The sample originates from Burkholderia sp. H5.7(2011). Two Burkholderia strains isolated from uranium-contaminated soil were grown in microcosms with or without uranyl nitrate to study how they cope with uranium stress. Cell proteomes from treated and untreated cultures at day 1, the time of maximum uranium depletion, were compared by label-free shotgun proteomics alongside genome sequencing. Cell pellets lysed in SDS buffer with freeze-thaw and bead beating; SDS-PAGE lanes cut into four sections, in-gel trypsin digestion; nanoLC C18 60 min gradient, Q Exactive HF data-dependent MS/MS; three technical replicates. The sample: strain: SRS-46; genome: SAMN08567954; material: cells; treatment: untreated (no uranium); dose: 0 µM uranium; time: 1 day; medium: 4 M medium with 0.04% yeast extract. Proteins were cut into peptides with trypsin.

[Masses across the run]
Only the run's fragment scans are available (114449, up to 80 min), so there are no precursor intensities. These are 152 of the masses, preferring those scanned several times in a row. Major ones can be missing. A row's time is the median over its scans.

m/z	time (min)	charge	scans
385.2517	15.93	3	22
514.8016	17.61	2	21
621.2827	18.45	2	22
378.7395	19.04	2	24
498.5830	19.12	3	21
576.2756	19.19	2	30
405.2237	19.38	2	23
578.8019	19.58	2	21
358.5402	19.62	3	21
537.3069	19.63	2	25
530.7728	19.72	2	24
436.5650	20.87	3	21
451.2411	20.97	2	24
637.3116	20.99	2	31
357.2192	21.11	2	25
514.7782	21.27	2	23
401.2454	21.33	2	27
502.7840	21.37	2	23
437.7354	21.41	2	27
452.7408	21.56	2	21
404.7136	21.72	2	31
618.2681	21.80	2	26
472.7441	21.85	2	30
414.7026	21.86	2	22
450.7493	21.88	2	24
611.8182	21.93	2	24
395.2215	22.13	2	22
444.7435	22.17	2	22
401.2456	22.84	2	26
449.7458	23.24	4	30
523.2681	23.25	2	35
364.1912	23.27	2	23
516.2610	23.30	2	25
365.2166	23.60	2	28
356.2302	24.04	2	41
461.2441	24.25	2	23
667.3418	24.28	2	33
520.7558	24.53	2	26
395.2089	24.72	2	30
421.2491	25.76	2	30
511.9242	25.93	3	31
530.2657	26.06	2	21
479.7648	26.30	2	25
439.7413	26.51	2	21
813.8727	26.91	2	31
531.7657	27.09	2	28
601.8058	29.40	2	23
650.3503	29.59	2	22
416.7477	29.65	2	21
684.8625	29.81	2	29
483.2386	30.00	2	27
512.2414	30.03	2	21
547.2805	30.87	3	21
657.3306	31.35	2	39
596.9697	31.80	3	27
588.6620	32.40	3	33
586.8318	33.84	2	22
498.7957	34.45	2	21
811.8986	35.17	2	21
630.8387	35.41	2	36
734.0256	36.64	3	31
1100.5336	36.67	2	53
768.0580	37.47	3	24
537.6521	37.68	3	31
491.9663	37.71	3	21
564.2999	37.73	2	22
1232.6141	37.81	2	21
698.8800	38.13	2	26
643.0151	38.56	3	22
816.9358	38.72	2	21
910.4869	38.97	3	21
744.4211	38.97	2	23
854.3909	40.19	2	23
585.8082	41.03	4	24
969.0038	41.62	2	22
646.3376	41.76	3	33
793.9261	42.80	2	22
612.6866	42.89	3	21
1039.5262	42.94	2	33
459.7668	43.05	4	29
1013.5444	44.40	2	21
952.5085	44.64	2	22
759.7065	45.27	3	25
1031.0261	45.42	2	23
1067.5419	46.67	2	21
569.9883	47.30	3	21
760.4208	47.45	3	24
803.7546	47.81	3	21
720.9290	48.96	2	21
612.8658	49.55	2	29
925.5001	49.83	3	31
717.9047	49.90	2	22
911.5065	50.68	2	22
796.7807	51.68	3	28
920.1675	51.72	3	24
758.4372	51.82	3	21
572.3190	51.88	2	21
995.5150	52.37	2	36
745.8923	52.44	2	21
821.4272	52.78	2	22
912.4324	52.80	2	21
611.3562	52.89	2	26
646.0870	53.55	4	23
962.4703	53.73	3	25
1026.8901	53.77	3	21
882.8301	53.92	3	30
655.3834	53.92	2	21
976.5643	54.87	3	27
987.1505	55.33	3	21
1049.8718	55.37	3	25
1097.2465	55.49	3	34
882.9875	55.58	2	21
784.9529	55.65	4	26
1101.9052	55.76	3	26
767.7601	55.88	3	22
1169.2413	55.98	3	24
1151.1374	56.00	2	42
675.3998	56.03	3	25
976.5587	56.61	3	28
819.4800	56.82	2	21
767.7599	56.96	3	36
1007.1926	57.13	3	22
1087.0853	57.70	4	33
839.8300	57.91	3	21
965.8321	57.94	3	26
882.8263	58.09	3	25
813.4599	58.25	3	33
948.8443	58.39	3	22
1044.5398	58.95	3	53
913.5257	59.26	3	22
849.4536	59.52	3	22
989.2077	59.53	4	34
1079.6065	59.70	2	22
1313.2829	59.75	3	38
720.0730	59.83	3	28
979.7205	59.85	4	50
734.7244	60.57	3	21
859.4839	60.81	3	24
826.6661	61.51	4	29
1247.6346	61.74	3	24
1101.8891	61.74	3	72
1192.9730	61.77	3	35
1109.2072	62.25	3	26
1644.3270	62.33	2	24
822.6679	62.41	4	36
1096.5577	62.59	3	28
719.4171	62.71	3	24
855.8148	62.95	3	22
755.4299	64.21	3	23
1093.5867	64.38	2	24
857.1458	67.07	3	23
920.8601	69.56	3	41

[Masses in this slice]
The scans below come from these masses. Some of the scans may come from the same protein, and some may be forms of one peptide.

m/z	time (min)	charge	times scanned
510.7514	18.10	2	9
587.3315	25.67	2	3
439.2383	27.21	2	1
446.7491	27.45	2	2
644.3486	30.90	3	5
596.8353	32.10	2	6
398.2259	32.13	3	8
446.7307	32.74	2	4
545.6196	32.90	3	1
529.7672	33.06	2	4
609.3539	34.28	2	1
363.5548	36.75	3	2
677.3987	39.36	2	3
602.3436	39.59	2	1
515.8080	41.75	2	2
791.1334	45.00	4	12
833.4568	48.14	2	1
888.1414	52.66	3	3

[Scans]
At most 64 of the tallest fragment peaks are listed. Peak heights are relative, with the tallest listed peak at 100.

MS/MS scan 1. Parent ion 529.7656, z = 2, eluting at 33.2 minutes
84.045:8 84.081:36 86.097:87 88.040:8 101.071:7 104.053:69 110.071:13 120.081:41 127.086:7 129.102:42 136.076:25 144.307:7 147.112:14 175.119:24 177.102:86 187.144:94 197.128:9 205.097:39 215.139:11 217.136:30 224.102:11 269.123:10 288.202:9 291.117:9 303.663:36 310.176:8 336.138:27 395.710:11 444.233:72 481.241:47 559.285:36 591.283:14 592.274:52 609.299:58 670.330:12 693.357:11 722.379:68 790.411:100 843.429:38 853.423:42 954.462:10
Assignment: GFMIQGGGYK picked at isotope +1
Conf.: firm, 99%
Lower-ranked matches: none in contention
Source protein: Peptidyl-prolyl cis-trans isomerase (WJ35_01710, A0A107IKS6, Burkholderia ubonensis)
Fragment ions:
84.045	Imm-Q-NH3
84.081	Imm-K-NH3
86.097	Imm-L/I
101.071	Imm-Q
104.053	Imm-M
120.081	Imm-F
129.102	y_1-H2O
136.076	Imm-Y
147.112	y_1
177.102	a_2
205.097	b_2
310.176	y_2
336.138	b_3
481.241	y_5
592.274	y_6-NH3
609.299	y_6
722.379	y_7
853.423	y_8

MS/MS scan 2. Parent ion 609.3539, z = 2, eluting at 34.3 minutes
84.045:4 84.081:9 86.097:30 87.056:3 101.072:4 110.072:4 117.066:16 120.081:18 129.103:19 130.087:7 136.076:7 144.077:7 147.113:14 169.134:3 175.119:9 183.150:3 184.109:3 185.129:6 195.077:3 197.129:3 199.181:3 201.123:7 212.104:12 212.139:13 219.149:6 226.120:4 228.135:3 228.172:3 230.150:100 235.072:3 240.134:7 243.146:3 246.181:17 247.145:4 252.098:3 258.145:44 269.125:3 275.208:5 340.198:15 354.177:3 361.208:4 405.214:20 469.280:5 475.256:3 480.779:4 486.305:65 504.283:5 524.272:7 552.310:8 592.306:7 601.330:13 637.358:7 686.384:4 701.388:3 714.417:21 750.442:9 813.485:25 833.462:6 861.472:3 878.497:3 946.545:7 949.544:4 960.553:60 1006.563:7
Assignment: [+57.0215]-SLFVIDPNKK
Conf.: fair, 70%
Lower-ranked matches: none in contention
Source protein: Thioredoxin peroxidase (BGV66_26795, A0ABD6PXQ8, Burkholderia ubonensis), if the peptide is right
Fragment ions:
84.081	Imm-K-NH3
86.097	Imm-L/I
87.056	Imm-N
117.066	a_1
120.081	Imm-F
129.103	y_1-H2O
130.087	y_1-NH3
147.113	y_1
184.109	int PN-CO
212.104	int PN
219.149	int FV-CO
230.150	a_2
240.134	b_2-H2O
243.146	int NK
247.145	int FV
258.145	b_2
275.208	y_2
340.198	int PNK
405.214	b_3
469.280	y_4-NH3
475.256	int FVID
480.779	y_8++
486.305	y_4
504.283	b_4
601.330	y_5
714.417	y_6
813.485	y_7
960.553	y_8

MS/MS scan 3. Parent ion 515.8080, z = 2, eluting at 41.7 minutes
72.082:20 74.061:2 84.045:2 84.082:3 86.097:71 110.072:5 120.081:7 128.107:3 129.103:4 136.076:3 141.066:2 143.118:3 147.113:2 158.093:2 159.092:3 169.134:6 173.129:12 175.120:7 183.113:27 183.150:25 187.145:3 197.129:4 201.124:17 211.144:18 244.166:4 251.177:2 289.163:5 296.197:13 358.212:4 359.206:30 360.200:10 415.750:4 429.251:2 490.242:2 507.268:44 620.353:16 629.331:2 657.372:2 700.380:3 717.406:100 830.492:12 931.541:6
Assignment: SILPAFLNR
Conf.: firm, 99%
Lower-ranked matches: none in contention
Source protein: P-type DNA transfer ATPase VirB11 (E3D37_42460, A0AAX2RB72, Burkholderia cepacia)
Fragment ions:
86.097	Imm-L/I
120.081	Imm-F
158.093	y_1-NH3
173.129	a_2
175.120	y_1
183.113	b_2-H2O
183.150	int LP-CO
201.124	b_2
211.144	int LP
289.163	y_2
296.197	b_3-H2O
359.206	y_6++
415.750	y_7++
429.251	int LPAF
620.353	y_5
700.380	y_6-NH3
717.406	y_6
830.492	y_7

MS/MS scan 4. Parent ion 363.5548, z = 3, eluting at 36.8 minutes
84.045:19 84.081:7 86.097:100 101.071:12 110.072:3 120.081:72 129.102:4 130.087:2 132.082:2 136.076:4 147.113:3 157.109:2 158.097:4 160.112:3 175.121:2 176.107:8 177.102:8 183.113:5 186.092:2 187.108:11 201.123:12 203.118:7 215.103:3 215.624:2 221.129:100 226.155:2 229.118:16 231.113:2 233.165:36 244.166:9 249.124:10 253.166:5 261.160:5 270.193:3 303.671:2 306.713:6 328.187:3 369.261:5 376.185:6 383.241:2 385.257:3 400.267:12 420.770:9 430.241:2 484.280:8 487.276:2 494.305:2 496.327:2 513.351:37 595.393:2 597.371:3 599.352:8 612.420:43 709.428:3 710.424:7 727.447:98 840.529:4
Assignment: TFIDVLRPK
Conf.: firm, 99%
Lower-ranked matches: none in contention
Source protein: Enoyl-CoA hydratase (WK67_22390, A0AAU8UGL5, Burkholderia ubonensis)
Fragment ions:
84.081	Imm-K-NH3
86.097	Imm-L/I
120.081	Imm-F
129.102	y_1-H2O
130.087	y_1-NH3
147.113	y_1
187.108	int DV-CO
201.123	int ID-CO
215.103	int DV
221.129	a_2
226.155	y_2-H2O
229.118	int ID
231.113	b_2-H2O
233.165	int FI-CO
244.166	y_2
249.124	b_2
261.160	int FI
270.193	int LR
306.713	y_5++
328.187	int IDV
369.261	int VLR
376.185	int FID
383.241	y_3-NH3
400.267	y_3
420.770	y_7++
494.305	y_8++
496.327	y_4-NH3
513.351	y_4
595.393	y_5-NH3
612.420	y_5
710.424	y_6-NH3
727.447	y_6
840.529	y_7

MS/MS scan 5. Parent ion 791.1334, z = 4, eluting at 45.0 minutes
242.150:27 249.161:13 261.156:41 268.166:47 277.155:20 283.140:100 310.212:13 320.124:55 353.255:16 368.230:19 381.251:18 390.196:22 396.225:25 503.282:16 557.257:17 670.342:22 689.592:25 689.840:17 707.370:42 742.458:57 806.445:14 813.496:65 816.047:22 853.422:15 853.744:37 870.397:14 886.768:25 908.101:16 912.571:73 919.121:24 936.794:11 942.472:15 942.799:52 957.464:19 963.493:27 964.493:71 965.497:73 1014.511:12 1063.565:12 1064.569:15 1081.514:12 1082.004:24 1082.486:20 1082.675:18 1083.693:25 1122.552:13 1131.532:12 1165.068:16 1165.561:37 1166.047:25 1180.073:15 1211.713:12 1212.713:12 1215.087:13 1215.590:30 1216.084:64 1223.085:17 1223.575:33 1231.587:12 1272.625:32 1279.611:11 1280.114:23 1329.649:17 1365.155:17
Assignment: not identified

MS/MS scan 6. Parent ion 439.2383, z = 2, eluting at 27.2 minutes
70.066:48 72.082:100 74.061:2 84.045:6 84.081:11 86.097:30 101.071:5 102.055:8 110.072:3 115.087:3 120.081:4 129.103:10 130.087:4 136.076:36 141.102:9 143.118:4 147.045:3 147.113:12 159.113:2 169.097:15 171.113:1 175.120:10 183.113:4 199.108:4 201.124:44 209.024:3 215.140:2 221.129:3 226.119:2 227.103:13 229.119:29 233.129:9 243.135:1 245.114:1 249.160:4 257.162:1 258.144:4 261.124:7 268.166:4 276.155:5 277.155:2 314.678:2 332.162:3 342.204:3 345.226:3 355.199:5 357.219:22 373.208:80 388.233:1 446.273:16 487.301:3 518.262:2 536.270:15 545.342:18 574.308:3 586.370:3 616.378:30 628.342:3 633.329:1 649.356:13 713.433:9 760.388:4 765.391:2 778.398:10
Assignment: VELYPEK
Conf.: firm, 99%
Lower-ranked matches: none in contention
Source protein: Peptidyl-prolyl cis-trans isomerase (WJ35_01710, A0A107IKS6, Burkholderia ubonensis)
Fragment ions:
70.066	Imm-P
72.082	Imm-V
84.045	Imm-E-H2O
84.081	Imm-K-NH3
86.097	Imm-L/I
102.055	Imm-E
129.103	y_1-H2O
130.087	y_1-NH3
136.076	Imm-Y
147.113	y_1
199.108	int PE-CO
201.124	a_2
215.140	int EL-CO
227.103	int PE
229.119	b_2
233.129	int YP-CO
243.135	int EL
249.160	int LY-CO
258.144	y_2-H2O
261.124	int YP
276.155	y_2
277.155	int LY
342.204	b_3
355.199	y_3-H2O
373.208	y_3
518.262	y_4-H2O
536.270	y_4
649.356	y_5
760.388	y_6-H2O
778.398	y_6

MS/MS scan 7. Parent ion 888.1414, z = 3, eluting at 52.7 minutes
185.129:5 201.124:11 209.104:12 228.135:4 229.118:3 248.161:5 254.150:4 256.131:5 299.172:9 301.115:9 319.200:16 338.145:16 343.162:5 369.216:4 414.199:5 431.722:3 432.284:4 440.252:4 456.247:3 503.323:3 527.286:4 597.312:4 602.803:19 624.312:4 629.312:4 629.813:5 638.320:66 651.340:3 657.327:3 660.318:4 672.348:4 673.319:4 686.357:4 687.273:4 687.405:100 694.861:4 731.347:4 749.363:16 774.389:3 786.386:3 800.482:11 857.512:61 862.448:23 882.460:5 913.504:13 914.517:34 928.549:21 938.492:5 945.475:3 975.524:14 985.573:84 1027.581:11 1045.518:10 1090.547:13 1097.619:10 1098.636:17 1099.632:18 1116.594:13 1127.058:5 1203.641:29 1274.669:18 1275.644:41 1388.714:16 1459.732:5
Assignment: AHEPNSLLLDNALASMGAGLPSAIATK
Conf.: firm, 99%
Lower-ranked matches: none in contention
Source protein: Acetolactate synthase (BGV66_16570, A0ABD6Q278, Burkholderia ubonensis)
Fragment ions:
185.129	int AL
201.124	int SL
209.104	b_2
229.118	int LD
248.161	y_2
256.131	int PSA
299.172	int NAL
301.115	int DNA
319.200	y_3
338.145	b_3
343.162	int LDN
369.216	int LPSA
414.199	int LDNA
431.722	b_8++
432.284	y_4
440.252	int PSAIA
456.247	int LLDN
503.323	y_5
602.803	b_11++
629.312	b_12-H2O++
629.813	b_12-NH3++
638.320	b_12++
686.357	b_13-NH3++
687.405	y_7
694.861	b_13++
731.347	b_7-H2O
749.363	b_7
800.482	y_8
857.512	y_9
862.448	b_8
882.460	p-NH3+++
928.549	y_10
975.524	b_9
985.573	y_11
1090.547	b_10
1116.594	y_12
1203.641	y_13
1274.669	y_14
1275.644	b_12
1388.714	b_13
1459.732	b_14

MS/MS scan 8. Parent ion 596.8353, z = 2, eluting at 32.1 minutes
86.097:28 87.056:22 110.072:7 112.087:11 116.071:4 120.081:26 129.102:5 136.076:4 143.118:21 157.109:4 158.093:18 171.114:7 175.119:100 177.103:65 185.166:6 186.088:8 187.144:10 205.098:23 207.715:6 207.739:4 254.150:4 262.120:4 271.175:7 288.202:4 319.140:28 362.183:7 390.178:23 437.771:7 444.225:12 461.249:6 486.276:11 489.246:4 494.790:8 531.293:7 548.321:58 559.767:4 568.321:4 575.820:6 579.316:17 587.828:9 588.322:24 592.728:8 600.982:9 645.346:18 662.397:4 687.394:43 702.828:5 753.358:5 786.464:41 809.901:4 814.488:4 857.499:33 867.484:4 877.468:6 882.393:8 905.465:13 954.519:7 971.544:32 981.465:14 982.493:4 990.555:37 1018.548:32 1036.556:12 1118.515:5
Assignment: GFNAVRPYLR
Conf.: firm, 99%
Lower-ranked matches: none in contention
Source protein: Thioredoxin peroxidase (BGV66_26795, A0ABD6PXQ8, Burkholderia ubonensis)
Fragment ions:
86.097	Imm-L/I
87.056	Imm-N
112.087	Imm-R-NH3
120.081	Imm-F
136.076	Imm-Y
157.109	y_1-H2O
158.093	y_1-NH3
175.119	y_1
177.103	a_2
186.088	int NA
205.098	b_2
262.120	int FN
271.175	y_2-NH3
288.202	y_2
319.140	b_3
362.183	a_4
390.178	b_4
437.771	y_7++
486.276	y_8-NH3++
489.246	b_5
494.790	y_8++
531.293	y_4-NH3
548.321	y_4
568.321	y_9++
587.828	p-H2O++
588.322	p-NH3++
645.346	b_6
687.394	y_5-NH3
786.464	y_6-NH3
857.499	y_7-NH3
877.468	a_8
905.465	b_8
971.544	y_8-NH3
990.555	a_9
1018.548	b_9
Another precursor seems to contribute: GITINTAHVEYETANR (3+, m/z 596.97): b_2 171.114, y_4 461.249, y_6 753.358, y_7 882.393, y_8 981.465

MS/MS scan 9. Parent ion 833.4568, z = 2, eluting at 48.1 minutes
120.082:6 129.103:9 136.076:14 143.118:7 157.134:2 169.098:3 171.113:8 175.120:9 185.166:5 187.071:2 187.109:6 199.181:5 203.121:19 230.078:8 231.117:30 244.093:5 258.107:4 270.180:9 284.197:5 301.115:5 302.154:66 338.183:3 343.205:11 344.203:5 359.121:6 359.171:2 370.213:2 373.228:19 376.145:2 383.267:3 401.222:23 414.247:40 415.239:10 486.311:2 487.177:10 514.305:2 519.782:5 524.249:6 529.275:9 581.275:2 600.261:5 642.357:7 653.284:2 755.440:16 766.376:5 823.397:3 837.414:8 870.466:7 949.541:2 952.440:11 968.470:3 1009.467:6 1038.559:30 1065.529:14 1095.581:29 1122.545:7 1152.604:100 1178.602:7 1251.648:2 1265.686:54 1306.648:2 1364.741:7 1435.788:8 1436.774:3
Assignment: MVAVLGGPADLIDAPAR
Conf.: tentative, 45%
Lower-ranked matches: MVVALGGPADLIDAPAR (speculative, 30%)
These differ by one swap of neighbours.
Fragment ions, taking the likeliest candidate:
143.118	int VA-CO
169.098	int PA
171.113	int VA
175.120	y_1
187.071	int AD
203.121	a_2
231.117	b_2
270.180	int VAV
284.197	int AVL
302.154	b_3
343.205	y_3
373.228	a_4
383.267	int VAVL
401.222	b_4
414.247	y_4
486.311	a_5
514.305	b_5
519.782	y_10++
529.275	y_5
642.357	y_6
755.440	y_7
870.466	y_8
1038.559	y_10
1095.581	y_11
1152.604	y_12
1265.686	y_13
1364.741	y_14
1435.788	y_15

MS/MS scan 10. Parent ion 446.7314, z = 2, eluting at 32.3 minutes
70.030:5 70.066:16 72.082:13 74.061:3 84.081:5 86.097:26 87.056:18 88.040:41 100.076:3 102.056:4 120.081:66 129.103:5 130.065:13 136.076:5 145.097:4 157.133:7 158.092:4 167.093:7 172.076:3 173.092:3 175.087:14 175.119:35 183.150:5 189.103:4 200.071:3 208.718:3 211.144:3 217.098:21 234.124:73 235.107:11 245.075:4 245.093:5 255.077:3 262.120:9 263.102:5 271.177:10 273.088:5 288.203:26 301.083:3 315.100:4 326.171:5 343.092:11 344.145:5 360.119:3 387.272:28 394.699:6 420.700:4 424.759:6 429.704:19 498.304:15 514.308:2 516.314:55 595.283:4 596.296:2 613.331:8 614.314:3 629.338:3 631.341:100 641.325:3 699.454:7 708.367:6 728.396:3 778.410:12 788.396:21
Assignment: NFDEVLR
Conf.: firm, 99%
Lower-ranked matches: none in contention
Source protein: Thioredoxin peroxidase (BGV66_26795, A0ABD6PXQ8, Burkholderia ubonensis)
Fragment ions:
72.082	Imm-V
86.097	Imm-L/I
87.056	a_1
88.040	Imm-D
102.056	Imm-E
120.081	Imm-F
158.092	y_1-NH3
175.119	y_1
234.124	a_2
235.107	int FD-CO
245.075	int DE
245.093	b_2-NH3
262.120	b_2
263.102	int FD
271.177	y_2-NH3
288.203	y_2
344.145	int DEV
360.119	b_3-NH3
387.272	y_3
498.304	y_4-H2O
516.314	y_4
613.331	y_5-H2O
614.314	y_5-NH3
631.341	y_5
778.410	y_6

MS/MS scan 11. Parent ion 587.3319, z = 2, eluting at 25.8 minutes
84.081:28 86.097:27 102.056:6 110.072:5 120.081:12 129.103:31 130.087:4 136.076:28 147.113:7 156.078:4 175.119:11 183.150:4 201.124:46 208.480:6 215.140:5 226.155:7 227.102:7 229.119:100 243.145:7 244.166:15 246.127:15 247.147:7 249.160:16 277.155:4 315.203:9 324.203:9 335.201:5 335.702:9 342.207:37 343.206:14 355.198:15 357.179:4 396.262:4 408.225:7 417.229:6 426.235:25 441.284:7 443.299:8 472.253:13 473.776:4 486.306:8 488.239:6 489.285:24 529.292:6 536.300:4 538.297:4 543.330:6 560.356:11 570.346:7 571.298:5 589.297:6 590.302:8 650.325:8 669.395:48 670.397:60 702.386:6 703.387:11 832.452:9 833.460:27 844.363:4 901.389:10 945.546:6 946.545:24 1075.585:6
Compared with scan 6, this peptide measures about 296.19 Da heavier. Shared peaks include scan 6's b_2, b_3 and y_1. Shifted by that mass: scan 6's y_3 to 669.395 (y_6 here), y_4 to 832.452 (y_7 here), y_5 to 945.546 (y_8 here).
Assignment: VELYPEKAPK
Conf.: firm, 99%
Lower-ranked matches: none in contention
Source protein: Peptidyl-prolyl cis-trans isomerase (WJ35_01710, A0A107IKS6, Burkholderia ubonensis)
Fragment ions:
84.081	Imm-K-NH3
86.097	Imm-L/I
102.056	Imm-E
129.103	y_1-H2O
130.087	y_1-NH3
136.076	Imm-Y
147.113	y_1
201.124	a_2
226.155	y_2-H2O
227.102	int PE
229.119	b_2
244.166	y_2
249.160	int LY-CO
277.155	int LY
315.203	y_3
335.201	y_6++
342.207	b_3
355.198	int PEK
408.225	y_7-NH3++
426.235	int PEKA
443.299	y_4
669.395	y_6
832.452	y_7
945.546	y_8

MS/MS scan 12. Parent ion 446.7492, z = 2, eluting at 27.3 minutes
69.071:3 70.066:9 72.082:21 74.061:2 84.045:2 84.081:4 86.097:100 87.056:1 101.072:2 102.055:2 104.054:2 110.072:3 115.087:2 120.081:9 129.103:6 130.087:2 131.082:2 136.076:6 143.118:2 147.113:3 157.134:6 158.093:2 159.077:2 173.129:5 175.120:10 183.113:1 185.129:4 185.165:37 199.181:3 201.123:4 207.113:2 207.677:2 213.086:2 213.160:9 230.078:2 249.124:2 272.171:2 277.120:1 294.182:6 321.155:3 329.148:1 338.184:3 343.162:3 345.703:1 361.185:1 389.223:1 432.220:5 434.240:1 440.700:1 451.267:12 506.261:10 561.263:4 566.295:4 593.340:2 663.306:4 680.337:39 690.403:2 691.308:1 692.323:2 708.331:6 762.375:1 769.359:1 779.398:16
Assignment: IVNDLYR
Conf.: firm, 99%
Lower-ranked matches: none in contention
Source protein: Acetolactate synthase (BGV66_16570, A0ABD6Q278, Burkholderia ubonensis)
Fragment ions:
72.082	Imm-V
86.097	Imm-L/I
87.056	Imm-N
136.076	Imm-Y
158.093	y_1-NH3
175.120	y_1
185.165	a_2
213.160	b_2
230.078	int ND
321.155	y_2-NH3
329.148	int VND
338.184	y_2
343.162	int NDL
434.240	y_3-NH3
451.267	y_3
566.295	y_4
663.306	y_5-NH3
680.337	y_5
762.375	y_6-NH3

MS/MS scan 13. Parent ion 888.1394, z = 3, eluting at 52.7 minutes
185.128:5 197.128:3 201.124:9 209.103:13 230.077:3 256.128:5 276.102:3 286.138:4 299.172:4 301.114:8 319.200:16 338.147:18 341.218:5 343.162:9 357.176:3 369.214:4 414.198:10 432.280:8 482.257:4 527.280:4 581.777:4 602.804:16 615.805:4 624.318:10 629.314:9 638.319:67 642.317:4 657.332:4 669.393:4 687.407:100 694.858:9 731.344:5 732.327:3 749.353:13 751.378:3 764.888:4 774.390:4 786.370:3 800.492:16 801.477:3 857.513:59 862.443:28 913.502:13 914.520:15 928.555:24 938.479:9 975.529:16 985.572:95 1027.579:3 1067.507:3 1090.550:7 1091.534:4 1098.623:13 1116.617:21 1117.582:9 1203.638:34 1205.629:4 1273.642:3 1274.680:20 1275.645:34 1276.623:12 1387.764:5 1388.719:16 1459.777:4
Same precursor as scan 7 and at about the same time. Shared peaks include that scan's y_7, y_8, y_9, y_10, y_11, y_12, y_13 and y_14.
Assignment: AHEPNSLLLDNALASMGAGLPSAIATK
Conf.: firm, 99%
Lower-ranked matches: none in contention
Source protein: Acetolactate synthase (BGV66_16570, A0ABD6Q278, Burkholderia ubonensis)
Fragment ions:
185.128	int AL
201.124	int SL
209.103	b_2
230.077	int DN
256.128	int PSA
276.102	int SMG
299.172	int NAL
301.114	int DNA
319.200	y_3
338.147	b_3
343.162	int LDN
369.214	int LPSA
414.198	int LDNA
432.280	y_4
602.804	b_11++
629.314	b_12-H2O++
638.319	b_12++
669.393	y_7-H2O
687.407	y_7
694.858	b_13++
731.344	b_7-H2O
732.327	b_7-NH3
749.353	b_7
764.888	b_15-H2O++
800.492	y_8
857.513	y_9
862.443	b_8
928.555	y_10
975.529	b_9
985.572	y_11
1090.550	b_10
1116.617	y_12
1203.638	y_13
1274.680	y_14
1275.645	b_12
1387.764	y_15
1388.719	b_13
1459.777	b_14

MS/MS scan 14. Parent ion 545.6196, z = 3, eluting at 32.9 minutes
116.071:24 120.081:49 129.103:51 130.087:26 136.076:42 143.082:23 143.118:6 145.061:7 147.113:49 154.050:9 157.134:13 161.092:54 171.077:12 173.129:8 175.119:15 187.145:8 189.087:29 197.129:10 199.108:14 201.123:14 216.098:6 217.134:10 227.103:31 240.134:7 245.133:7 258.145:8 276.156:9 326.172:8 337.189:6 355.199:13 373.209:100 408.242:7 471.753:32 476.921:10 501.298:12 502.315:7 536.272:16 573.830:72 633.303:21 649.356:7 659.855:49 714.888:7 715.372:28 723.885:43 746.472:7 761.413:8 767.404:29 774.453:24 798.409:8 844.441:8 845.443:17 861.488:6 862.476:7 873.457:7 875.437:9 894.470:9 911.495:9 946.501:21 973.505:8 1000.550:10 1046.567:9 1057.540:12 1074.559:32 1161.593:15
Relative to scan 6, this peptide measures about 757.37 Da heavier. Shared peaks include scan 6's y_1, y_2, y_3, y_4 and y_5.
Assignment: TSQGDIRVELYPEK
Conf.: firm, 99%
Lower-ranked matches: none in contention
Source protein: Peptidyl-prolyl cis-trans isomerase (WJ35_01710, A0A107IKS6, Burkholderia ubonensis)
Fragment ions:
129.103	y_1-H2O
130.087	y_1-NH3
136.076	Imm-Y
147.113	y_1
161.092	a_2
171.077	b_2-H2O
189.087	b_2
199.108	int PE-CO
216.098	int SQ
227.103	int PE
258.145	y_2-H2O
276.156	y_2
355.199	y_3-H2O
373.209	y_3
536.272	y_4
573.830	y_9++
649.356	y_5
659.855	y_11++
715.372	y_12-NH3++
723.885	y_12++
767.404	y_13++

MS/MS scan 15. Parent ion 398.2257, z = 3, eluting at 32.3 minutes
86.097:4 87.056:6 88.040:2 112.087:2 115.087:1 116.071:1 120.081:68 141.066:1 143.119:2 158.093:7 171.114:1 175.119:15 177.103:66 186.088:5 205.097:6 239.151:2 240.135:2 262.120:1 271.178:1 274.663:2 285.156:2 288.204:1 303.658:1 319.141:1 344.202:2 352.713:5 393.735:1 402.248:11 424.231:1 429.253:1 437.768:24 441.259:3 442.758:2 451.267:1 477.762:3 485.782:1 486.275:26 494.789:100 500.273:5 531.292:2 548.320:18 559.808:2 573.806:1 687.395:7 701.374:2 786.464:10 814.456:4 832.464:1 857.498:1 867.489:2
The same neutral mass as scan 8, at another charge and at about the same time. The peaks in common include that scan's b_2, b_3, y_1, y_2, y_4, y_7++ and y_8++.
Assignment: GFNAVRPYLR
Conf.: firm, 99%
Lower-ranked matches: none in contention
Source protein: Thioredoxin peroxidase (BGV66_26795, A0ABD6PXQ8, Burkholderia ubonensis)
Fragment ions:
86.097	Imm-L/I
87.056	Imm-N
112.087	Imm-R-NH3
120.081	Imm-F
143.119	int AV-CO
158.093	y_1-NH3
171.114	int AV
175.119	y_1
177.103	a_2
186.088	int NA
205.097	b_2
262.120	int FN
271.178	y_2-NH3
274.663	y_4++
285.156	int NAV
288.204	y_2
319.141	b_3
344.202	y_5-NH3++
352.713	y_5++
393.735	y_6-NH3++
402.248	y_6++
429.253	y_7-NH3++
437.768	y_7++
441.259	int NAVR
451.267	y_3
486.275	y_8-NH3++
494.789	y_8++
531.292	y_4-NH3
548.320	y_4
559.808	y_9-NH3++
687.395	y_5-NH3
786.464	y_6-NH3
857.498	y_7-NH3

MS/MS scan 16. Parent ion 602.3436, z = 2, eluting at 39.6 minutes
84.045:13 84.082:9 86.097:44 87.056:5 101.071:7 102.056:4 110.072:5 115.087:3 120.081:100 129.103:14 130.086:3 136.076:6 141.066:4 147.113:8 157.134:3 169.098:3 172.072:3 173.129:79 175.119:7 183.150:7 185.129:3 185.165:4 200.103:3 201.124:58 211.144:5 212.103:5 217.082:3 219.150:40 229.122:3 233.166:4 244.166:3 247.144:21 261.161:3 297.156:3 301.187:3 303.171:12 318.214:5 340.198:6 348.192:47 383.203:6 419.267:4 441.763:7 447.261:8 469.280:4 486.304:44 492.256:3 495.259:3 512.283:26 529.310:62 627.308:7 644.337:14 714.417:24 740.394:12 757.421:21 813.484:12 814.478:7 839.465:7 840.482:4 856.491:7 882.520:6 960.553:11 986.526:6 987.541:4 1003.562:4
Assignment: SLFVIDPNK[+43.0058]K
Conf.: good, 90%
Lower-ranked matches: none in contention
Source protein: Thioredoxin peroxidase (BGV66_26795, A0ABD6PXQ8, Burkholderia ubonensis)
Fragment ions:
84.082	Imm-K-NH3
86.097	Imm-L/I
87.056	Imm-N
120.081	Imm-F
129.103	y_1-H2O
130.086	y_1-NH3
147.113	y_1
173.129	a_2
201.124	b_2
212.103	int PN
219.150	int FV-CO
233.166	int LF-CO
247.144	int FV
261.161	int LF
301.187	y_2-NH3
318.214	y_2
348.192	b_3
383.203	int PNK[+43.0058]
419.267	a_4
447.261	b_4
512.283	y_4-NH3
529.310	y_4
627.308	y_5-NH3
644.337	y_5
740.394	y_6-NH3
757.421	y_6
839.465	y_7-NH3
856.491	y_7
986.526	y_8-NH3
1003.562	y_8

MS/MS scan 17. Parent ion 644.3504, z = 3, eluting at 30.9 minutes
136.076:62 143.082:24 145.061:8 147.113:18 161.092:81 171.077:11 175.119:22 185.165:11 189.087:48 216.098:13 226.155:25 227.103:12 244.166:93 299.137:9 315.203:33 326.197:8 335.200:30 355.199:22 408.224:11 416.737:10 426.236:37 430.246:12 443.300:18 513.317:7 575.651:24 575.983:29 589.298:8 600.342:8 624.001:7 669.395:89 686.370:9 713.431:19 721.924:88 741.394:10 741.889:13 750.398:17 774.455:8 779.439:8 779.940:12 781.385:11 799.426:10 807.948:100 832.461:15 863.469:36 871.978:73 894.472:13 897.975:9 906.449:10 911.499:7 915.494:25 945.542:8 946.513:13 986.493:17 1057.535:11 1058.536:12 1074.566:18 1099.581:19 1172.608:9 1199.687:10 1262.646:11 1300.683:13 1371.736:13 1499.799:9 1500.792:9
Against scan 14, the neutral mass is about 296.19 Da heavier. Recurring here: that scan's b_2 and y_1. Moved by the same mass, divided by the ion's charge: that scan's y_3 to 669.395 (y_6 here), y_4 to 832.461 (y_7 here), y_5 to 945.542 (y_8 here), y_9++ to 721.924 (y_12++ here), y_11++ to 807.948 (y_14++ here).
Assignment: TSQGDIRVELYPEKAPK
Conf.: firm, 99%
Lower-ranked matches: none in contention
Source protein: Peptidyl-prolyl cis-trans isomerase (WJ35_01710, A0A107IKS6, Burkholderia ubonensis)
Fragment ions:
136.076	Imm-Y
147.113	y_1
161.092	a_2
171.077	b_2-H2O
189.087	b_2
216.098	int SQ
226.155	y_2-H2O
227.103	int PE
244.166	y_2
299.137	b_3-H2O
315.203	y_3
326.197	y_6-H2O++
335.200	y_6++
355.199	int PEK
408.224	y_7-NH3++
416.737	y_7++
426.236	int PEKA
443.300	y_4
669.395	y_6
721.924	y_12++
779.439	y_13++
779.940	y_13++ isotope
807.948	y_14++
832.461	y_7
863.469	y_15-NH3++
871.978	y_15++
915.494	y_16++
945.542	y_8
986.493	b_9
1099.581	b_10
1262.646	b_11

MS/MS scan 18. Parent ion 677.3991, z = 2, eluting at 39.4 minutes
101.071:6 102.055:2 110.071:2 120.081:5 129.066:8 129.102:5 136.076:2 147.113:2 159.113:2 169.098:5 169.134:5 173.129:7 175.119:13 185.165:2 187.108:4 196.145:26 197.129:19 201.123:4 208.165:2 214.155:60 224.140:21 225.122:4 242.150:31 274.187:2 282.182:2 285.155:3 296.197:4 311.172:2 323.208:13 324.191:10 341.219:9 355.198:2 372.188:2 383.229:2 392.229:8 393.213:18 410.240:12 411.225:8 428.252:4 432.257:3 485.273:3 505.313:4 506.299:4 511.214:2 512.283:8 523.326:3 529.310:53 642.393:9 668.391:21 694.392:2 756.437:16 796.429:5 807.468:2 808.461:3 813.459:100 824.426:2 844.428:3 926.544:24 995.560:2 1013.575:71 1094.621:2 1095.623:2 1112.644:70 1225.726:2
Assignment: QIVSIGNIPSAVR
Conf.: firm, 99%
Lower-ranked matches: none in contention
Source protein: Acetolactate synthase (BGV66_16570, A0ABD6Q278, Burkholderia ubonensis)
Fragment ions:
101.071	a_1
159.113	int VS-CO
169.098	int VS-H2O
173.129	int SI-CO
175.119	y_1
187.108	int VS
201.123	int SI
214.155	a_2
224.140	b_2-H2O
225.122	b_2-NH3
242.150	b_2
274.187	y_2
285.155	int IGN
323.208	b_3-H2O
324.191	b_3-NH3
341.219	b_3
355.198	int PSAV
372.188	int SIGN
410.240	b_4-H2O
411.225	b_4-NH3
428.252	b_4
432.257	y_4
512.283	y_5-NH3
523.326	b_5-H2O
529.310	y_5
642.393	y_6
668.391	p-H2O++
694.392	b_7-H2O
756.437	y_7
796.429	y_8-NH3
807.468	b_8-H2O
808.461	b_8-NH3
813.459	y_8
926.544	y_9
995.560	y_10-H2O
1013.575	y_10
1095.623	y_11-NH3
1112.644	y_11
1225.726	y_12

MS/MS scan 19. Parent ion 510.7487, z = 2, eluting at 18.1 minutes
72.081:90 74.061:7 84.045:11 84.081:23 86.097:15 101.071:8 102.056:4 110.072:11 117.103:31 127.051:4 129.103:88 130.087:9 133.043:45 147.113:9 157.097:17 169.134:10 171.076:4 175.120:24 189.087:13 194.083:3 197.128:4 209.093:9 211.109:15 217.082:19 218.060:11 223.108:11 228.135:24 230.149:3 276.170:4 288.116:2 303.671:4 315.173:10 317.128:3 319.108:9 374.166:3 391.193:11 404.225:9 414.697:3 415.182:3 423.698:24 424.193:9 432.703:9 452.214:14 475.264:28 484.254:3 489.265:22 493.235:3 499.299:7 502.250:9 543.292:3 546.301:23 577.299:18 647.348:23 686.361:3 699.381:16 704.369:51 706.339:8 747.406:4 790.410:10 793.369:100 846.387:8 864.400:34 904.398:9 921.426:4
Assignment: GVC[+57.0215]GTAAQTR
Conf.: firm, 98%
Lower-ranked matches: none in contention
Source protein: GAF domain-containing protein (E3D37_33940, A0AAX2RHD3, Burkholderia cepacia)
Fragment ions:
72.081	Imm-V
74.061	Imm-T
84.045	Imm-Q-NH3
101.071	Imm-Q
129.103	a_2
133.043	Imm-C(cam)
157.097	b_2
175.120	y_1
218.060	int C[+57.0215]G
276.170	y_2
315.173	y_6-H2O++
317.128	b_3
319.108	int C[+57.0215]GT
404.225	y_3
423.698	y_8-H2O++
424.193	y_8-NH3++
432.703	y_8++
475.264	y_4
546.301	y_5
647.348	y_6
686.361	y_7-H2O
704.369	y_7
846.387	b_9
864.400	y_8

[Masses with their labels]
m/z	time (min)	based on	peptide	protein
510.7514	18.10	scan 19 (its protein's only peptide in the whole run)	GVC[+57.0215]GTAAQTR	GAF domain-containing protein (A0AAX2RHD3) (rests on one peptide)
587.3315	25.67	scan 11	VELYPEKAPK	Peptidyl-prolyl cis-trans isomerase (A0A107IKS6)
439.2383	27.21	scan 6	VELYPEK	Peptidyl-prolyl cis-trans isomerase (A0A107IKS6)
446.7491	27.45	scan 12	IVNDLYR	Acetolactate synthase (A0ABD6Q278)
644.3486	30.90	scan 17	TSQGDIRVELYPEKAPK	Peptidyl-prolyl cis-trans isomerase (A0A107IKS6)
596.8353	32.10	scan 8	GFNAVRPYLR	Thioredoxin peroxidase (A0ABD6PXQ8)
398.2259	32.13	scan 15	GFNAVRPYLR	Thioredoxin peroxidase (A0ABD6PXQ8)
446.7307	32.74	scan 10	NFDEVLR	Thioredoxin peroxidase (A0ABD6PXQ8)
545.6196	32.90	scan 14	TSQGDIRVELYPEK	Peptidyl-prolyl cis-trans isomerase (A0A107IKS6)
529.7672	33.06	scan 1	GFMIQGGGYK picked at isotope +1	Peptidyl-prolyl cis-trans isomerase (A0A107IKS6)
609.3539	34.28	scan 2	[+57.0215]-SLFVIDPNKK (uncertain)	Thioredoxin peroxidase (A0ABD6PXQ8), if the peptide is right
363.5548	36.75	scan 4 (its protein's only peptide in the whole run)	TFIDVLRPK	Enoyl-CoA hydratase (A0AAU8UGL5) (rests on one peptide)
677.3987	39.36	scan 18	QIVSIGNIPSAVR	Acetolactate synthase (A0ABD6Q278)
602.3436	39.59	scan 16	SLFVIDPNK[+43.0058]K	Thioredoxin peroxidase (A0ABD6PXQ8)
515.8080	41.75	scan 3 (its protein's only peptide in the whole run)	SILPAFLNR	P-type DNA transfer ATPase VirB11 (A0AAX2RB72) (rests on one peptide)
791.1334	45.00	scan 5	unknown	-
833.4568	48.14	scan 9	MVAVLGGPADLIDAPAR (only a guess)	-
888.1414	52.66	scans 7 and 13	AHEPNSLLLDNALASMGAGLPSAIATK	Acetolactate synthase (A0ABD6Q278)

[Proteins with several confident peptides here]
- Scans 1, 6, 11, 14 and 17: 5 peptides of Peptidyl-prolyl cis-trans isomerase (WJ35_01710, A0A107IKS6, Burkholderia ubonensis). These scans cover residues 34-50 and 75-84 of its 191 residues.
- Scans 7, 12, 13 and 18: 3 peptides of Acetolactate synthase (BGV66_16570, A0ABD6Q278, Burkholderia ubonensis). These scans cover residues 127-139, 361-367 and 392-418 of its 546 residues.
- Scans 8, 10, 15 and 16: 3 peptides of Thioredoxin peroxidase (BGV66_26795, A0ABD6PXQ8, Burkholderia ubonensis). These scans cover residues 123-132, 146-152 and 196-205 of its 212 residues. Scan 2 may belong here too.